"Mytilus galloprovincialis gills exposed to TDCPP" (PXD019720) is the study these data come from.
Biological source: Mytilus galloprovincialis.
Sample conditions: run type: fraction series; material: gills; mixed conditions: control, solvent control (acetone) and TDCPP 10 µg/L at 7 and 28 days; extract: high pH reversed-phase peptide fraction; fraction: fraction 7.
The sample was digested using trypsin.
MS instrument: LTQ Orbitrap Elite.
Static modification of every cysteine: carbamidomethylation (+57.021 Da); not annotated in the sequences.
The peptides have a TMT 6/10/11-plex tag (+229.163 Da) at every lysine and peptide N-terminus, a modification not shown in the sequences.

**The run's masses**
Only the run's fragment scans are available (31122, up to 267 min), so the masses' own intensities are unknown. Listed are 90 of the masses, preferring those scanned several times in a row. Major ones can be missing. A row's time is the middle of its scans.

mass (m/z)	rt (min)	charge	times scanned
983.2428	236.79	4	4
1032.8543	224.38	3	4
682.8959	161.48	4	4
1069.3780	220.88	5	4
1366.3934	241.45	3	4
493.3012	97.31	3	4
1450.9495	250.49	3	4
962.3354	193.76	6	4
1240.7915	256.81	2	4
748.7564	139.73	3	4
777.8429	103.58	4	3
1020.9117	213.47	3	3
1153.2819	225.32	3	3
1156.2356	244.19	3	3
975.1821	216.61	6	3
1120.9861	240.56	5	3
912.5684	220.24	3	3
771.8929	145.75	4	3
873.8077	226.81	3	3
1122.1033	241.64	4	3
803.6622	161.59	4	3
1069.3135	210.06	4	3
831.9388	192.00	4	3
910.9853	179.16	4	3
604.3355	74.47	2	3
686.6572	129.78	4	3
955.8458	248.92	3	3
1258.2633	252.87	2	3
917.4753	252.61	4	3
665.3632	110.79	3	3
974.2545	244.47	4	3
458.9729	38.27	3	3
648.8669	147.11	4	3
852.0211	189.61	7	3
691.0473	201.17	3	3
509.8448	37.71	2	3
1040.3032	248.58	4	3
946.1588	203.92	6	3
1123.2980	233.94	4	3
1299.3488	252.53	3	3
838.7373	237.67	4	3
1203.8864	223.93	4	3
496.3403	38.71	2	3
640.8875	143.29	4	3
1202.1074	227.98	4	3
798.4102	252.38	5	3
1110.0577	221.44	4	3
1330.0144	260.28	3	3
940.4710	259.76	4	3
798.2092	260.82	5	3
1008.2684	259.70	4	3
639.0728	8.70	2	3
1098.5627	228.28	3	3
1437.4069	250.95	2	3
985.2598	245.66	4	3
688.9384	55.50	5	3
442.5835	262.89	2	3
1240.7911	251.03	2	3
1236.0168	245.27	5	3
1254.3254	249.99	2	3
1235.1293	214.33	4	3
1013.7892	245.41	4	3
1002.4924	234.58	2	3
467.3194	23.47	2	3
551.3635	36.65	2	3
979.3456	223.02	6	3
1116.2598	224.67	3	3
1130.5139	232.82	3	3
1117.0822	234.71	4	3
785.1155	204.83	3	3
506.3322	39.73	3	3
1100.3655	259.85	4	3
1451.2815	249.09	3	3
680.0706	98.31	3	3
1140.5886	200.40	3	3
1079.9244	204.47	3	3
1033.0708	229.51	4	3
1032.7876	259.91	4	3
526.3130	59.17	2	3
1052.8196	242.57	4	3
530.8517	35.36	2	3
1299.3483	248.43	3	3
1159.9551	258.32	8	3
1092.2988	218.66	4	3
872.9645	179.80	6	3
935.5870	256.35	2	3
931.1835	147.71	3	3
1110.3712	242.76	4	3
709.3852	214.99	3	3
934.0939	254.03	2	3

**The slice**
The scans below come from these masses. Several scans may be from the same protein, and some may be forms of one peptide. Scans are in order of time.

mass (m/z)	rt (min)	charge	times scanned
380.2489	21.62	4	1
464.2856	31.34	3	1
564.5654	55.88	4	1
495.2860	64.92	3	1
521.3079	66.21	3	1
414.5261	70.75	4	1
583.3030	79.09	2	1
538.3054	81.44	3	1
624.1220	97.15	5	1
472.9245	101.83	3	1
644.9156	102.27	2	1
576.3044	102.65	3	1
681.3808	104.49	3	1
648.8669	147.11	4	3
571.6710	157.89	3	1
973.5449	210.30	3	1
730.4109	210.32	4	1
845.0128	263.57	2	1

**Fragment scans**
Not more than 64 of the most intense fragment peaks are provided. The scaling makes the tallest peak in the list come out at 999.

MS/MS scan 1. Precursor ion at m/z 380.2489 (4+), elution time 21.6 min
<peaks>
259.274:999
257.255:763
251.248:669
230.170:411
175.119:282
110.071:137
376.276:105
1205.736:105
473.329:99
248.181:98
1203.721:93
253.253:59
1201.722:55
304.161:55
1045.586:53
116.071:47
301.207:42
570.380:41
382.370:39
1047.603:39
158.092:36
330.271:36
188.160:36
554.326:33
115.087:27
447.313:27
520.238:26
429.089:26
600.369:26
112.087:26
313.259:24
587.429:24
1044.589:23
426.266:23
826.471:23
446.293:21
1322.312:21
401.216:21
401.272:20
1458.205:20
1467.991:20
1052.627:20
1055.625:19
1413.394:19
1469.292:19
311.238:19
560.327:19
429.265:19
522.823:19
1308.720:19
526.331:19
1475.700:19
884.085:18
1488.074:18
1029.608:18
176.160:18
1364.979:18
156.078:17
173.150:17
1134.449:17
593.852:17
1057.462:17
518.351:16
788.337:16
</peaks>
Fragment annotation: 175.119 -> y1, 304.161 -> y2, 301.207 -> b1, 429.265 -> b2, 158.092 -> y1-NH3, 401.272 -> a2, 112.087 -> imm R-NH3, 230.170 -> intact tag
Peptide: AQKKAER (0.70)

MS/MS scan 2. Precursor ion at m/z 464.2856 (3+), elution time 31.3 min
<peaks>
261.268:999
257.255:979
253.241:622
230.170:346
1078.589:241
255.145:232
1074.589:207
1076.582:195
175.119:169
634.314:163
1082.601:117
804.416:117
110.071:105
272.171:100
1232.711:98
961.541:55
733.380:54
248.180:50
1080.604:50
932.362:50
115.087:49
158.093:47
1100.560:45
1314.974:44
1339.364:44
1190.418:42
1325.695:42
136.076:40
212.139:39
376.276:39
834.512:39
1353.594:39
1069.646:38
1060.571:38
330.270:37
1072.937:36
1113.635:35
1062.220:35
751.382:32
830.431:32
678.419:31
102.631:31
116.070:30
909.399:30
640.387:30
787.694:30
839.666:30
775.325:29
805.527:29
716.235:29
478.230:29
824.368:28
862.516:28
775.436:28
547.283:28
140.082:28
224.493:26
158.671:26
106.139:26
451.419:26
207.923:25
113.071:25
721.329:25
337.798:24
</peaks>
Fragment annotation: 175.119 -> y1, 272.171 -> y2, 547.283 -> y5, 634.314 -> y6, 733.380 -> y7, 804.416 -> y8, 158.093 -> y1-NH3, 255.145 -> y2-NH3, 230.170 -> intact tag
Peptide: KAVSSSTPR (0.90)

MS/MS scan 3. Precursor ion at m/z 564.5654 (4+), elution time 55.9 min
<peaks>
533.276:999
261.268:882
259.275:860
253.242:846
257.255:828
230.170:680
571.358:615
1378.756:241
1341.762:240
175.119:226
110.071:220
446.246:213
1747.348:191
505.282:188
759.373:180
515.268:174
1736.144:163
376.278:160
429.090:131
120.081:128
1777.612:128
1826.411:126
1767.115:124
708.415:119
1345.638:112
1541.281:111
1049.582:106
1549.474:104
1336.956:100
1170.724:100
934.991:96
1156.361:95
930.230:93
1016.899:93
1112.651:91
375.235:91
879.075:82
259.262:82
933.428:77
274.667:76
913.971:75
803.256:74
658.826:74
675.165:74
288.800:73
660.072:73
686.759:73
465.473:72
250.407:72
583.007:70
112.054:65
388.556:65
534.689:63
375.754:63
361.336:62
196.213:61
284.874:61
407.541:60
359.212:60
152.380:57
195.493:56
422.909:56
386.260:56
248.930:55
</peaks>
Fragment annotation: 175.119 -> y1, 375.235 -> y3, 571.358 -> y5, 708.415 -> y6, 359.212 -> b1, 446.246 -> b2, 533.276 -> b3, 759.373 -> b5, 515.268 -> b3-H2O, 505.282 -> a3, 110.071 -> imm H, 230.170 -> intact tag
Peptide: ESSPESSSGIKHPVTVR (0.99)

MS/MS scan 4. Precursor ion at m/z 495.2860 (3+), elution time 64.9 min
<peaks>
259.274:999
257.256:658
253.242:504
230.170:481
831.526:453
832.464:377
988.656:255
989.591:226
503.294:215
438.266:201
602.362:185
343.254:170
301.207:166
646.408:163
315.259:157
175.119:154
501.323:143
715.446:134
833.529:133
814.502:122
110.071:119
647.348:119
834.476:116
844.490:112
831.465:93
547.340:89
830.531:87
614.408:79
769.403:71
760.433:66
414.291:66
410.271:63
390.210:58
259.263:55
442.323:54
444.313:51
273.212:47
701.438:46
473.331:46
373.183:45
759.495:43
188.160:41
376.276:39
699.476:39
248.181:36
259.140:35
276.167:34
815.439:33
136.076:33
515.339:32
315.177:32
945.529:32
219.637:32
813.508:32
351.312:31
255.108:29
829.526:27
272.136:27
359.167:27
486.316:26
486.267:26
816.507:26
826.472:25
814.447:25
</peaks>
Fragment annotation: 175.119 -> y1, 276.167 -> y2, 390.210 -> y3, 503.294 -> y4, 602.362 -> y5, 715.446 -> y6, 844.490 -> y7, 945.529 -> y8, 301.207 -> b1, 438.266 -> b2, 219.637 -> b2^2, 769.403 -> b5, 259.140 -> y2-NH3, 373.183 -> y3-NH3, 486.267 -> y4-NH3, 826.472 -> y7-H2O, 273.212 -> a1, 410.271 -> a2, 110.071 -> imm H, 230.170 -> intact tag
Peptide: AHTTELVLNTR (0.90); else AHTTELVINTR (0.05)

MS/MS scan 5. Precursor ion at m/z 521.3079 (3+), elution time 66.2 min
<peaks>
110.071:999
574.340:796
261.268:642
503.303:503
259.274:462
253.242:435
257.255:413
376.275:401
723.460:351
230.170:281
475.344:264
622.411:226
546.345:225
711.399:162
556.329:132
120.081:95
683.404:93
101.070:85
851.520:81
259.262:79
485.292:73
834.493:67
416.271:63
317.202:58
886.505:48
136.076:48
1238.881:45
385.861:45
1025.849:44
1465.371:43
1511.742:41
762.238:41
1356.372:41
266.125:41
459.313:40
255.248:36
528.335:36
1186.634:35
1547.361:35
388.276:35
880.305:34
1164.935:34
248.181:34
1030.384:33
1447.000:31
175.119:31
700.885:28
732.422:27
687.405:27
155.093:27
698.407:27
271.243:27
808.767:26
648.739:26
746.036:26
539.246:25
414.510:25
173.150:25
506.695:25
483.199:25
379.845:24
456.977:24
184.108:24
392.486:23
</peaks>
Fragment annotation: 376.275 -> y1, 475.344 -> y2, 622.411 -> y3, 723.460 -> y4, 851.520 -> y5, 317.202 -> b1, 416.271 -> b2, 503.303 -> b3, 574.340 -> b4, 711.399 -> b5, 1186.634 -> b9, 834.493 -> y5-NH3, 485.292 -> b3-H2O, 556.329 -> b4-H2O, 388.276 -> a2, 546.345 -> a4, 683.404 -> a5, 266.125 -> internal HQ, 101.070 -> imm Q, 110.071 -> imm H, 120.081 -> imm F, 230.170 -> intact tag
Peptide: SVSAHQTFVK (0.99)

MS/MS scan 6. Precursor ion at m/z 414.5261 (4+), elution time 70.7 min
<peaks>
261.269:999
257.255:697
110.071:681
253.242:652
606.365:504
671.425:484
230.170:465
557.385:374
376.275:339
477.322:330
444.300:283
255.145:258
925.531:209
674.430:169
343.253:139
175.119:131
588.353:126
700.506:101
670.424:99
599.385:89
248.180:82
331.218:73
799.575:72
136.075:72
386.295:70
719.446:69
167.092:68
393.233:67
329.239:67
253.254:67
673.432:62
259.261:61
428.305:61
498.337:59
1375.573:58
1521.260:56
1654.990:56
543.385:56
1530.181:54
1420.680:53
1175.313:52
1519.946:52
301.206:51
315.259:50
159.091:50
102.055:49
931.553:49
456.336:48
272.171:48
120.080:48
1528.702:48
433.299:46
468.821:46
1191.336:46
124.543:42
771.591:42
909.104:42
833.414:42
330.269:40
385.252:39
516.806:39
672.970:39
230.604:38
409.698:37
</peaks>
Fragment annotation: 376.275 -> y1, 477.322 -> y2, 606.365 -> y3, 719.446 -> y4, 700.506 -> b2, 799.575 -> b3, 468.821 -> b4^2, 588.353 -> y3-H2O, 771.591 -> a3, 102.055 -> imm E, 110.071 -> imm H, 230.170 -> intact tag
Peptide: KLVHIETK (0.95)

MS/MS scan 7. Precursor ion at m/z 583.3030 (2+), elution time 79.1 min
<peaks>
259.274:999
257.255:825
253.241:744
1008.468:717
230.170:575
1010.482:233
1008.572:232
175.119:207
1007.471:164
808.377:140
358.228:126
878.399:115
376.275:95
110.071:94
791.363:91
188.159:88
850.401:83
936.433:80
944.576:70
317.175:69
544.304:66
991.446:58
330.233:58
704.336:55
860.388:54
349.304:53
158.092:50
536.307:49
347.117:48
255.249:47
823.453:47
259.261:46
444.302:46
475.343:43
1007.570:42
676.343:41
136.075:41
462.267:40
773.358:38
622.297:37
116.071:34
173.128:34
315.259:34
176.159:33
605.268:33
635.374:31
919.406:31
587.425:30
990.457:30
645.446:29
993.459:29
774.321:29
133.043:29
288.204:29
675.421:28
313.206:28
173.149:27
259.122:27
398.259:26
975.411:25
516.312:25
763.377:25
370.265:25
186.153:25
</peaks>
Fragment annotation: 175.119 -> y1, 288.204 -> y2, 462.267 -> y4, 622.297 -> y5, 808.377 -> y6, 358.228 -> b1, 544.304 -> b2, 704.336 -> b3, 791.363 -> b4, 878.399 -> b5, 158.092 -> y1-NH3, 605.268 -> y5-NH3, 773.358 -> b4-H2O, 860.388 -> b5-H2O, 330.233 -> a1, 516.312 -> a2, 676.343 -> a3, 763.377 -> a4, 850.401 -> a5, 133.043 -> imm C(cam), 230.170 -> intact tag
Peptide: QWCSSLR (0.99)

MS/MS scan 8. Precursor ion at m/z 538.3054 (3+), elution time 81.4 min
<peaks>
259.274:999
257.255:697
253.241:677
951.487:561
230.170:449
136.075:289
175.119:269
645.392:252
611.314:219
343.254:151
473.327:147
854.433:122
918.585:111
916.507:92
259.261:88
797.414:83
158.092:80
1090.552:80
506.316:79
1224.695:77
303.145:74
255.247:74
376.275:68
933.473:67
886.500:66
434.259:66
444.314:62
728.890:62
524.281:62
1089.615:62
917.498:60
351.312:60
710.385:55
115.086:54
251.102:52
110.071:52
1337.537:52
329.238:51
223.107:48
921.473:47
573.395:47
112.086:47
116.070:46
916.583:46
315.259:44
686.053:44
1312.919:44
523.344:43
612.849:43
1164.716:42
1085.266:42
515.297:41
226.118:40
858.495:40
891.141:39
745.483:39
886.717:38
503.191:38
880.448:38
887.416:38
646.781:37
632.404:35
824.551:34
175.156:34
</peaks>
Fragment annotation: 175.119 -> y1, 524.281 -> y4, 611.314 -> y5, 710.385 -> y6, 797.414 -> y7, 854.433 -> y8, 951.487 -> y9, 343.254 -> b1, 506.316 -> b2, 1089.615 -> b8, 158.092 -> y1-NH3, 933.473 -> y9-H2O, 1090.552 -> y10-NH3, 645.392 -> b3-NH3, 886.500 -> b6-NH3, 315.259 -> a1, 112.086 -> imm R-NH3, 136.075 -> imm Y, 230.170 -> intact tag
Peptide: LYRPGSVSYVSR (0.99)

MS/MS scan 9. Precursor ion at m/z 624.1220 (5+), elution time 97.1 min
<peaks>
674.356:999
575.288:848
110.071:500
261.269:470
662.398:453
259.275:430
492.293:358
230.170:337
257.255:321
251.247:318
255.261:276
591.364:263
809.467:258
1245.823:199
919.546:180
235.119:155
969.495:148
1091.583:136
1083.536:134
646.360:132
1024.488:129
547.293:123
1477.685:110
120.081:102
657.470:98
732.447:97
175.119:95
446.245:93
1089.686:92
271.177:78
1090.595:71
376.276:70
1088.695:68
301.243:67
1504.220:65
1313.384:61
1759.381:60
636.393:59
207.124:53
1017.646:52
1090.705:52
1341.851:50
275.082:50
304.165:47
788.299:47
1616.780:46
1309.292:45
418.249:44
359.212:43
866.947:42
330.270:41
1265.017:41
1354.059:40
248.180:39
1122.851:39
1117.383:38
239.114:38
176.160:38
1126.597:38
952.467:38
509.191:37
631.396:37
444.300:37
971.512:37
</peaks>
Fragment annotation: 175.119 -> y1, 492.293 -> y4, 591.364 -> y5, 662.398 -> y6, 809.467 -> y7, 969.495 -> y8, 1083.536 -> y9, 1477.685 -> y12, 359.212 -> b1, 446.245 -> b2, 575.288 -> b3, 674.356 -> b4, 271.177 -> y2-NH3, 952.467 -> y8-NH3, 418.249 -> a2, 547.293 -> a3, 646.360 -> a4, 207.124 -> internal PH-CO, 235.119 -> internal PH, 239.114 -> internal HT, 275.082 -> internal NC, 304.165 -> internal VGF, 509.191 -> internal PCHN, 631.396 -> internal ATTK, 110.071 -> imm H, 120.081 -> imm F, 230.170 -> intact tag
Peptide: ESEVPHTATTKPCHNCFAVGFIR (0.99)

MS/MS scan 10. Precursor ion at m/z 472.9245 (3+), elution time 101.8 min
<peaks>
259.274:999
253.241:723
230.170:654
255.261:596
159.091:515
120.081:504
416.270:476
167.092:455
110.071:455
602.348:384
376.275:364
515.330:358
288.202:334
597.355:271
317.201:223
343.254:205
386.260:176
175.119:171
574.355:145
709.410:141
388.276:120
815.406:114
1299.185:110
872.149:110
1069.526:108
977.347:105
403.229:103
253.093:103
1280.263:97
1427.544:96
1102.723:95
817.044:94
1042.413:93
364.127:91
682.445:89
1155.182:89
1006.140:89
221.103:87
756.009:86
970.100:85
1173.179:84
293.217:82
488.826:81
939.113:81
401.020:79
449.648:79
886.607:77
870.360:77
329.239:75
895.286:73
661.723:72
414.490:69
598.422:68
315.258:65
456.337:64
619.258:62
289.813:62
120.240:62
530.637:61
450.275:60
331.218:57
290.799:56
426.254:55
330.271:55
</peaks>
Fragment annotation: 175.119 -> y1, 288.202 -> y2, 403.229 -> y3, 815.406 -> y6, 317.201 -> b1, 416.270 -> b2, 602.348 -> b3, 388.276 -> a2, 574.355 -> a3, 110.071 -> imm H, 120.081 -> imm F, 159.091 -> imm W, 230.170 -> intact tag
Peptide: SVWFQHDLR (0.65)

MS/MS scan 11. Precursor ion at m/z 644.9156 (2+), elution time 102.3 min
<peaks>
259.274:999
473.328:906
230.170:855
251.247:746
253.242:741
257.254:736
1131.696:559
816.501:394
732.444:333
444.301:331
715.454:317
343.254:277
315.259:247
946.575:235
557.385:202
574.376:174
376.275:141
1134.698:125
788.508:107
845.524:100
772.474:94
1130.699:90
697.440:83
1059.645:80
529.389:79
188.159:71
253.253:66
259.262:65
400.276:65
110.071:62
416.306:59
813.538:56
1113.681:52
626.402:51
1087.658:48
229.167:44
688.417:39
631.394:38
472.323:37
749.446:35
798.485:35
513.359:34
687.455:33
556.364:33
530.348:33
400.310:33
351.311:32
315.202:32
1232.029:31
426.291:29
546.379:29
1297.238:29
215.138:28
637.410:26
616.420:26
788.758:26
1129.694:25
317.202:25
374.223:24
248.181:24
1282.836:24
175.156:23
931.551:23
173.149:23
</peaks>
Fragment annotation: 376.275 -> y1, 473.328 -> y2, 574.376 -> y3, 732.444 -> y5, 845.524 -> y6, 946.575 -> y7, 343.254 -> b1, 444.301 -> b2, 557.385 -> b3, 715.454 -> b5, 816.501 -> b6, 556.364 -> y3-H2O, 426.291 -> b2-H2O, 626.402 -> b4-H2O, 697.440 -> b5-H2O, 798.485 -> b6-H2O, 315.259 -> a1, 416.306 -> a2, 529.389 -> a3, 687.455 -> a5, 788.508 -> a6, 230.170 -> intact tag
Peptide: LTISATPK (0.98)

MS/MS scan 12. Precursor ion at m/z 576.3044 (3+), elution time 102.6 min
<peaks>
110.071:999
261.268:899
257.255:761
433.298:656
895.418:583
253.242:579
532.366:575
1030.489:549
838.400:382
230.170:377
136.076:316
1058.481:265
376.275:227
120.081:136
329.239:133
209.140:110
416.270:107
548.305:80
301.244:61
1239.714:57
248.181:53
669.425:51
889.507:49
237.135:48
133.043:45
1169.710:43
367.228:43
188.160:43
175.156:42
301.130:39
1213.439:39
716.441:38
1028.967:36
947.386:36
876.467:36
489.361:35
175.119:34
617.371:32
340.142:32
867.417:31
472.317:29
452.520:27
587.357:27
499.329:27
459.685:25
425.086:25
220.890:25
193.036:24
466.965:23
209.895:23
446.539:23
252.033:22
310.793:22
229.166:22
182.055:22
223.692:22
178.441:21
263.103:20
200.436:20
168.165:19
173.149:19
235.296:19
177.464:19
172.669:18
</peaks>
Fragment annotation: 376.275 -> y1, 433.298 -> y2, 532.366 -> y3, 669.425 -> y4, 889.507 -> y6, 329.239 -> b1, 416.270 -> b2, 838.400 -> b5, 895.418 -> b6, 1058.481 -> b7, 301.244 -> a1, 548.305 -> a3, 867.417 -> a6, 1030.489 -> a7, 209.140 -> internal HV-CO, 237.135 -> internal HV, 263.103 -> internal FD, 301.130 -> internal YH, 110.071 -> imm H, 120.081 -> imm F, 133.043 -> imm C(cam), 136.076 -> imm Y, 230.170 -> intact tag
Peptide: VSCFDGYHVGK (0.99)

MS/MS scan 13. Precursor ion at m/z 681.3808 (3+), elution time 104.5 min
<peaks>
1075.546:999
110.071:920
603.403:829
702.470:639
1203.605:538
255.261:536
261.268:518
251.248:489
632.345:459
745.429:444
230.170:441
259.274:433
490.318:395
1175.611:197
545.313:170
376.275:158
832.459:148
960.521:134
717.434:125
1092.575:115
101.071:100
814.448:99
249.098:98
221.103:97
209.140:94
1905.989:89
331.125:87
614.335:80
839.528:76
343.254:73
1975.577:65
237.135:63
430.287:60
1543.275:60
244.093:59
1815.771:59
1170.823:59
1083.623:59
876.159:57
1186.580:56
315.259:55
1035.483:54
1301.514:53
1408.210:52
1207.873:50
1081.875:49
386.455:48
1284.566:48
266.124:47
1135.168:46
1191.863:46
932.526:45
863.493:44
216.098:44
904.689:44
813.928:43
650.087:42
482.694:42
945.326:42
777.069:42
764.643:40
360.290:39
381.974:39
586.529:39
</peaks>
Fragment annotation: 376.275 -> y1, 490.318 -> y2, 603.403 -> y3, 702.470 -> y4, 839.528 -> y5, 343.254 -> b1, 430.287 -> b2, 545.313 -> b3, 632.345 -> b4, 745.429 -> b5, 832.459 -> b6, 960.521 -> b7, 1075.546 -> b8, 1203.605 -> b9, 614.335 -> b4-H2O, 814.448 -> b6-H2O, 1186.580 -> b9-NH3, 315.259 -> a1, 717.434 -> a5, 932.526 -> a7, 1175.611 -> a9, 209.140 -> internal HV-CO, 216.098 -> internal SQ, 237.135 -> internal HV, 244.093 -> internal QD, 266.124 -> internal QH, 331.125 -> internal SQD, 101.071 -> imm Q, 110.071 -> imm H, 230.170 -> intact tag
Peptide: LSDSLSQDQHVINK (0.99)

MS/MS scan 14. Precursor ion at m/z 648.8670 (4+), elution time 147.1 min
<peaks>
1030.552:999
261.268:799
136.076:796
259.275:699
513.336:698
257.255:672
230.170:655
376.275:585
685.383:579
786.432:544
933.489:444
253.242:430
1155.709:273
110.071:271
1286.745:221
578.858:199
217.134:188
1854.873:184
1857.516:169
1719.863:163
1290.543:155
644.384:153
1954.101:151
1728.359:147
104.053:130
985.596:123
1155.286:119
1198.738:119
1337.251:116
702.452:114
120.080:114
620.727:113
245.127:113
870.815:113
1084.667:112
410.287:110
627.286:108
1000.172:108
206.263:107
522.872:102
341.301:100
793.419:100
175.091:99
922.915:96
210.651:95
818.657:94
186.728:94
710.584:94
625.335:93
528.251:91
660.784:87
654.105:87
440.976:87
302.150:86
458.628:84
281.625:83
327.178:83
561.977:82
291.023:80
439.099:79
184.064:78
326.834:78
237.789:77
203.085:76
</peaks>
Fragment annotation: 376.275 -> y1, 513.336 -> y2, 685.383 -> y4, 786.432 -> y5, 933.489 -> y6, 1030.552 -> y7, 702.452 -> b2, 985.596 -> b5, 1084.667 -> b6, 1155.709 -> b7, 1286.745 -> b8, 175.091 -> internal AM-CO, 203.085 -> internal AM, 217.134 -> internal PF-CO, 245.127 -> internal PF, 302.150 -> internal VAM, 104.053 -> imm M, 110.071 -> imm H, 120.080 -> imm F, 136.076 -> imm Y, 230.170 -> intact tag
Peptide: KDPSVVAMIYPFTGDHK (0.99)

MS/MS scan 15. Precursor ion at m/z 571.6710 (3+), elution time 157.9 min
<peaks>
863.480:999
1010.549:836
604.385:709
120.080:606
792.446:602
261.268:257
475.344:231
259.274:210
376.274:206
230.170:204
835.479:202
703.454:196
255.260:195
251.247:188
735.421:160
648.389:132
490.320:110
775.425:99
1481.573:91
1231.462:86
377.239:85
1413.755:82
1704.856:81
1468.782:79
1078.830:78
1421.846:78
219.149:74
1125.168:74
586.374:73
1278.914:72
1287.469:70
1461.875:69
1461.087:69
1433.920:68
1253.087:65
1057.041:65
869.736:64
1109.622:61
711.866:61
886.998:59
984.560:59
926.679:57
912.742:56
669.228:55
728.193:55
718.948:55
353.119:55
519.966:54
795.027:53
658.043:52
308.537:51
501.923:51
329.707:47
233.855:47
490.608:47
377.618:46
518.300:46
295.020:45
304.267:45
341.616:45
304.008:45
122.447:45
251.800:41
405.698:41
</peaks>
Fragment annotation: 376.274 -> y1, 475.344 -> y2, 604.385 -> y3, 703.454 -> y4, 377.239 -> b1, 490.320 -> b2, 648.389 -> b4, 735.421 -> b5, 792.446 -> b6, 863.480 -> b7, 1010.549 -> b8, 1109.622 -> b9, 586.374 -> y3-H2O, 120.080 -> imm F, 230.170 -> intact tag
Peptide: FLGTSGAFVEVK (0.99)

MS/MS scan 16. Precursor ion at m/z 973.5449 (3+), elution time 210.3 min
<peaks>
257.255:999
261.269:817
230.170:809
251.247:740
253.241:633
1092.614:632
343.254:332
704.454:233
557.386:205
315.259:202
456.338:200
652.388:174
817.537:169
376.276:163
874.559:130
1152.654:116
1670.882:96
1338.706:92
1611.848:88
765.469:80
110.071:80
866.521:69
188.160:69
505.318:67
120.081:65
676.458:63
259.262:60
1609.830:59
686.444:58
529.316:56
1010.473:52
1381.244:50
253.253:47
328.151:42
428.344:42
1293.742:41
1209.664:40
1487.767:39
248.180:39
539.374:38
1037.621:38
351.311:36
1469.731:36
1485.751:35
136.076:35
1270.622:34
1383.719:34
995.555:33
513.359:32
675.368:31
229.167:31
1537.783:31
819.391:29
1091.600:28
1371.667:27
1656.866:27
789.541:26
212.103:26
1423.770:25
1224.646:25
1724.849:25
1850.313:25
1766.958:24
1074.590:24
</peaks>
Fragment annotation: 376.276 -> y1, 505.318 -> y2, 652.388 -> y3, 765.469 -> y4, 866.521 -> y5, 995.555 -> y6, 1092.614 -> y7, 343.254 -> b1, 456.338 -> b2, 557.386 -> b3, 704.454 -> b4, 817.537 -> b5, 874.559 -> b6, 1037.621 -> b7, 1152.654 -> b8, 1209.664 -> b9, 1338.706 -> b10, 539.374 -> b3-H2O, 686.444 -> b4-H2O, 315.259 -> a1, 428.344 -> a2, 676.458 -> a4, 789.541 -> a5, 328.151 -> internal PET, 675.368 -> internal GEMK, 120.081 -> imm F, 136.076 -> imm Y, 230.170 -> intact tag
Peptide: LLTFLGYDGEMKPETIFEK (0.99)

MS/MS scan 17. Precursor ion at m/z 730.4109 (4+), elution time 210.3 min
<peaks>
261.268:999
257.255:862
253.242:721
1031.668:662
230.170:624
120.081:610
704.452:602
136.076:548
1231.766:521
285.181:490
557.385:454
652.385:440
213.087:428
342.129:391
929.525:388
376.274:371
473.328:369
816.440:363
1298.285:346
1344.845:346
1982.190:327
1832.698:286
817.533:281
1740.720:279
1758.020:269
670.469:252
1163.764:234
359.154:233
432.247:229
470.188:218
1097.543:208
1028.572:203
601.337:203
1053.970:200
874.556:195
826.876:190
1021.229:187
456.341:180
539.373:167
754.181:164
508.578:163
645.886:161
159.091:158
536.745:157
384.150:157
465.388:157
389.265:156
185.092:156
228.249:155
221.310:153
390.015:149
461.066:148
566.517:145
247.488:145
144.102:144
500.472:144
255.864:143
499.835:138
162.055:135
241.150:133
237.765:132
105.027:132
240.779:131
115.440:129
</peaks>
The same neutral mass as scan 16, at another charge and at about the same time. Recurring here: that scan's b2, b3, b4, b5, b6, y1 and y3.
Fragment annotation: 376.274 -> y1, 652.385 -> y3, 456.341 -> b2, 557.385 -> b3, 704.452 -> b4, 817.533 -> b5, 874.556 -> b6, 539.373 -> b3-H2O, 120.081 -> imm F, 136.076 -> imm Y, 230.170 -> intact tag
Peptide: LLTFLGYDGEMKPETIFEK (0.90)

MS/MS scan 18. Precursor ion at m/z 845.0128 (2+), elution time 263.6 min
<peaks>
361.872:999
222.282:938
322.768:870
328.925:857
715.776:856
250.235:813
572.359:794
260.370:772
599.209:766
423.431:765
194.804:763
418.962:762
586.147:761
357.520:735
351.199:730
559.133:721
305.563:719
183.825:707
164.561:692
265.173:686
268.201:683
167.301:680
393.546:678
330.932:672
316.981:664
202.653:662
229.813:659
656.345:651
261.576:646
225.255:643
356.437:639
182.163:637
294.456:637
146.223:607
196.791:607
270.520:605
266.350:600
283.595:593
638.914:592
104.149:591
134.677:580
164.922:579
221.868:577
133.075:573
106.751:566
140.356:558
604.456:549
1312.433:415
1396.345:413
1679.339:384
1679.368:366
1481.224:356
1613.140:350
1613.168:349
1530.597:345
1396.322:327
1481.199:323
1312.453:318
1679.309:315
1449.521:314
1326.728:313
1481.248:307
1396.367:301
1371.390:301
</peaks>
Fragment annotation: no ion series assigned
Peptide: no peptide assigned

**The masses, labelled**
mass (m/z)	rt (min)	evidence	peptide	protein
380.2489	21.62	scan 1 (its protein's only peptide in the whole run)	AQKKAER (uncertain)	Polyadenylate-binding protein (A0A140D2S2), if the peptide is right (rests on one peptide)
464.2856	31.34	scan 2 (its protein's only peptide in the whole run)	KAVSSSTPR	WH2 domain-containing protein (A0A8B6CZU1) (rests on one peptide)
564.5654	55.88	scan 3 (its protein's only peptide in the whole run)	ESSPESSSGIKHPVTVR	L-2-hydroxyglutarate dehydrogenase, mitochondrial (A0A8B6CIF1) (rests on one peptide)
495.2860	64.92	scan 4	AHTTELVLNTR	MgC1q47
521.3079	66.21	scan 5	SVSAHQTFVK	Dolichyl-diphosphooligosaccharide--protein glycosyltransferase subunit 2 (A0A8B6DX16)
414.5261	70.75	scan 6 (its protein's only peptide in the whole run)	KLVHIETK	Serine/threonine kinase 17 (A0A8B6EGY7) (rests on one peptide)
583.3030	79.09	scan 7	QWCSSLR	Transportin-1 (A0A8B6FZN2)
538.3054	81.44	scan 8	LYRPGSVSYVSR	ATP-citrate synthase (A0A8B6DV70)
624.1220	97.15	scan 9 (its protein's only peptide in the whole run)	ESEVPHTATTKPCHNCFAVGFIR	Protein SSUH2 homolog (A0A8B6BW57) (rests on one peptide)
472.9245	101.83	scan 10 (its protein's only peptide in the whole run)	SVWFQHDLR (uncertain)	Mab-21-like HhH/H2TH-like domain-containing protein (A0A8B6FGZ5), if the peptide is right (rests on one peptide)
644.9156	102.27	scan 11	LTISATPK	Dolichyl-diphosphooligosaccharide--protein glycosyltransferase subunit 2 (A0A8B6DX16)
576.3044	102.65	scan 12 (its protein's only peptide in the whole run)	VSCFDGYHVGK	Uncharacterized protein (A0A8B6FQ26) (rests on one peptide)
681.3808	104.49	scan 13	LSDSLSQDQHVINK	ODAD1 central coiled coil region domain-containing protein (A0A8B6CX54)
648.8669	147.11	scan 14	KDPSVVAMIYPFTGDHK	ATP-citrate synthase (A0A8B6DV70)
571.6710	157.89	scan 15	FLGTSGAFVEVK	Dolichyl-diphosphooligosaccharide--protein glycosyltransferase subunit 2 (A0A8B6DX16)
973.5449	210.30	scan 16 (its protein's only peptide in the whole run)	LLTFLGYDGEMKPETIFEK	Calmodulin (A0A8B6HRY0) (rests on one peptide)
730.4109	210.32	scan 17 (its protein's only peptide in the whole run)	LLTFLGYDGEMKPETIFEK	Calmodulin (A0A8B6HRY0) (rests on one peptide)
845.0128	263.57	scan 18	unknown	-

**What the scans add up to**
- Scans 5, 11 and 15: 3 peptides of Dolichyl-diphosphooligosaccharide--protein glycosyltransferase subunit 2 (MGAL_10B046486, A0A8B6DX16). These scans cover residues 345-352, 358-369 and 429-438 of its 652 residues.
- Scans 8 and 14: 2 peptides of ATP-citrate synthase (MGAL_10B008351, A0A8B6DV70). These scans cover residues 508-524 and 637-648 of its 1095 residues.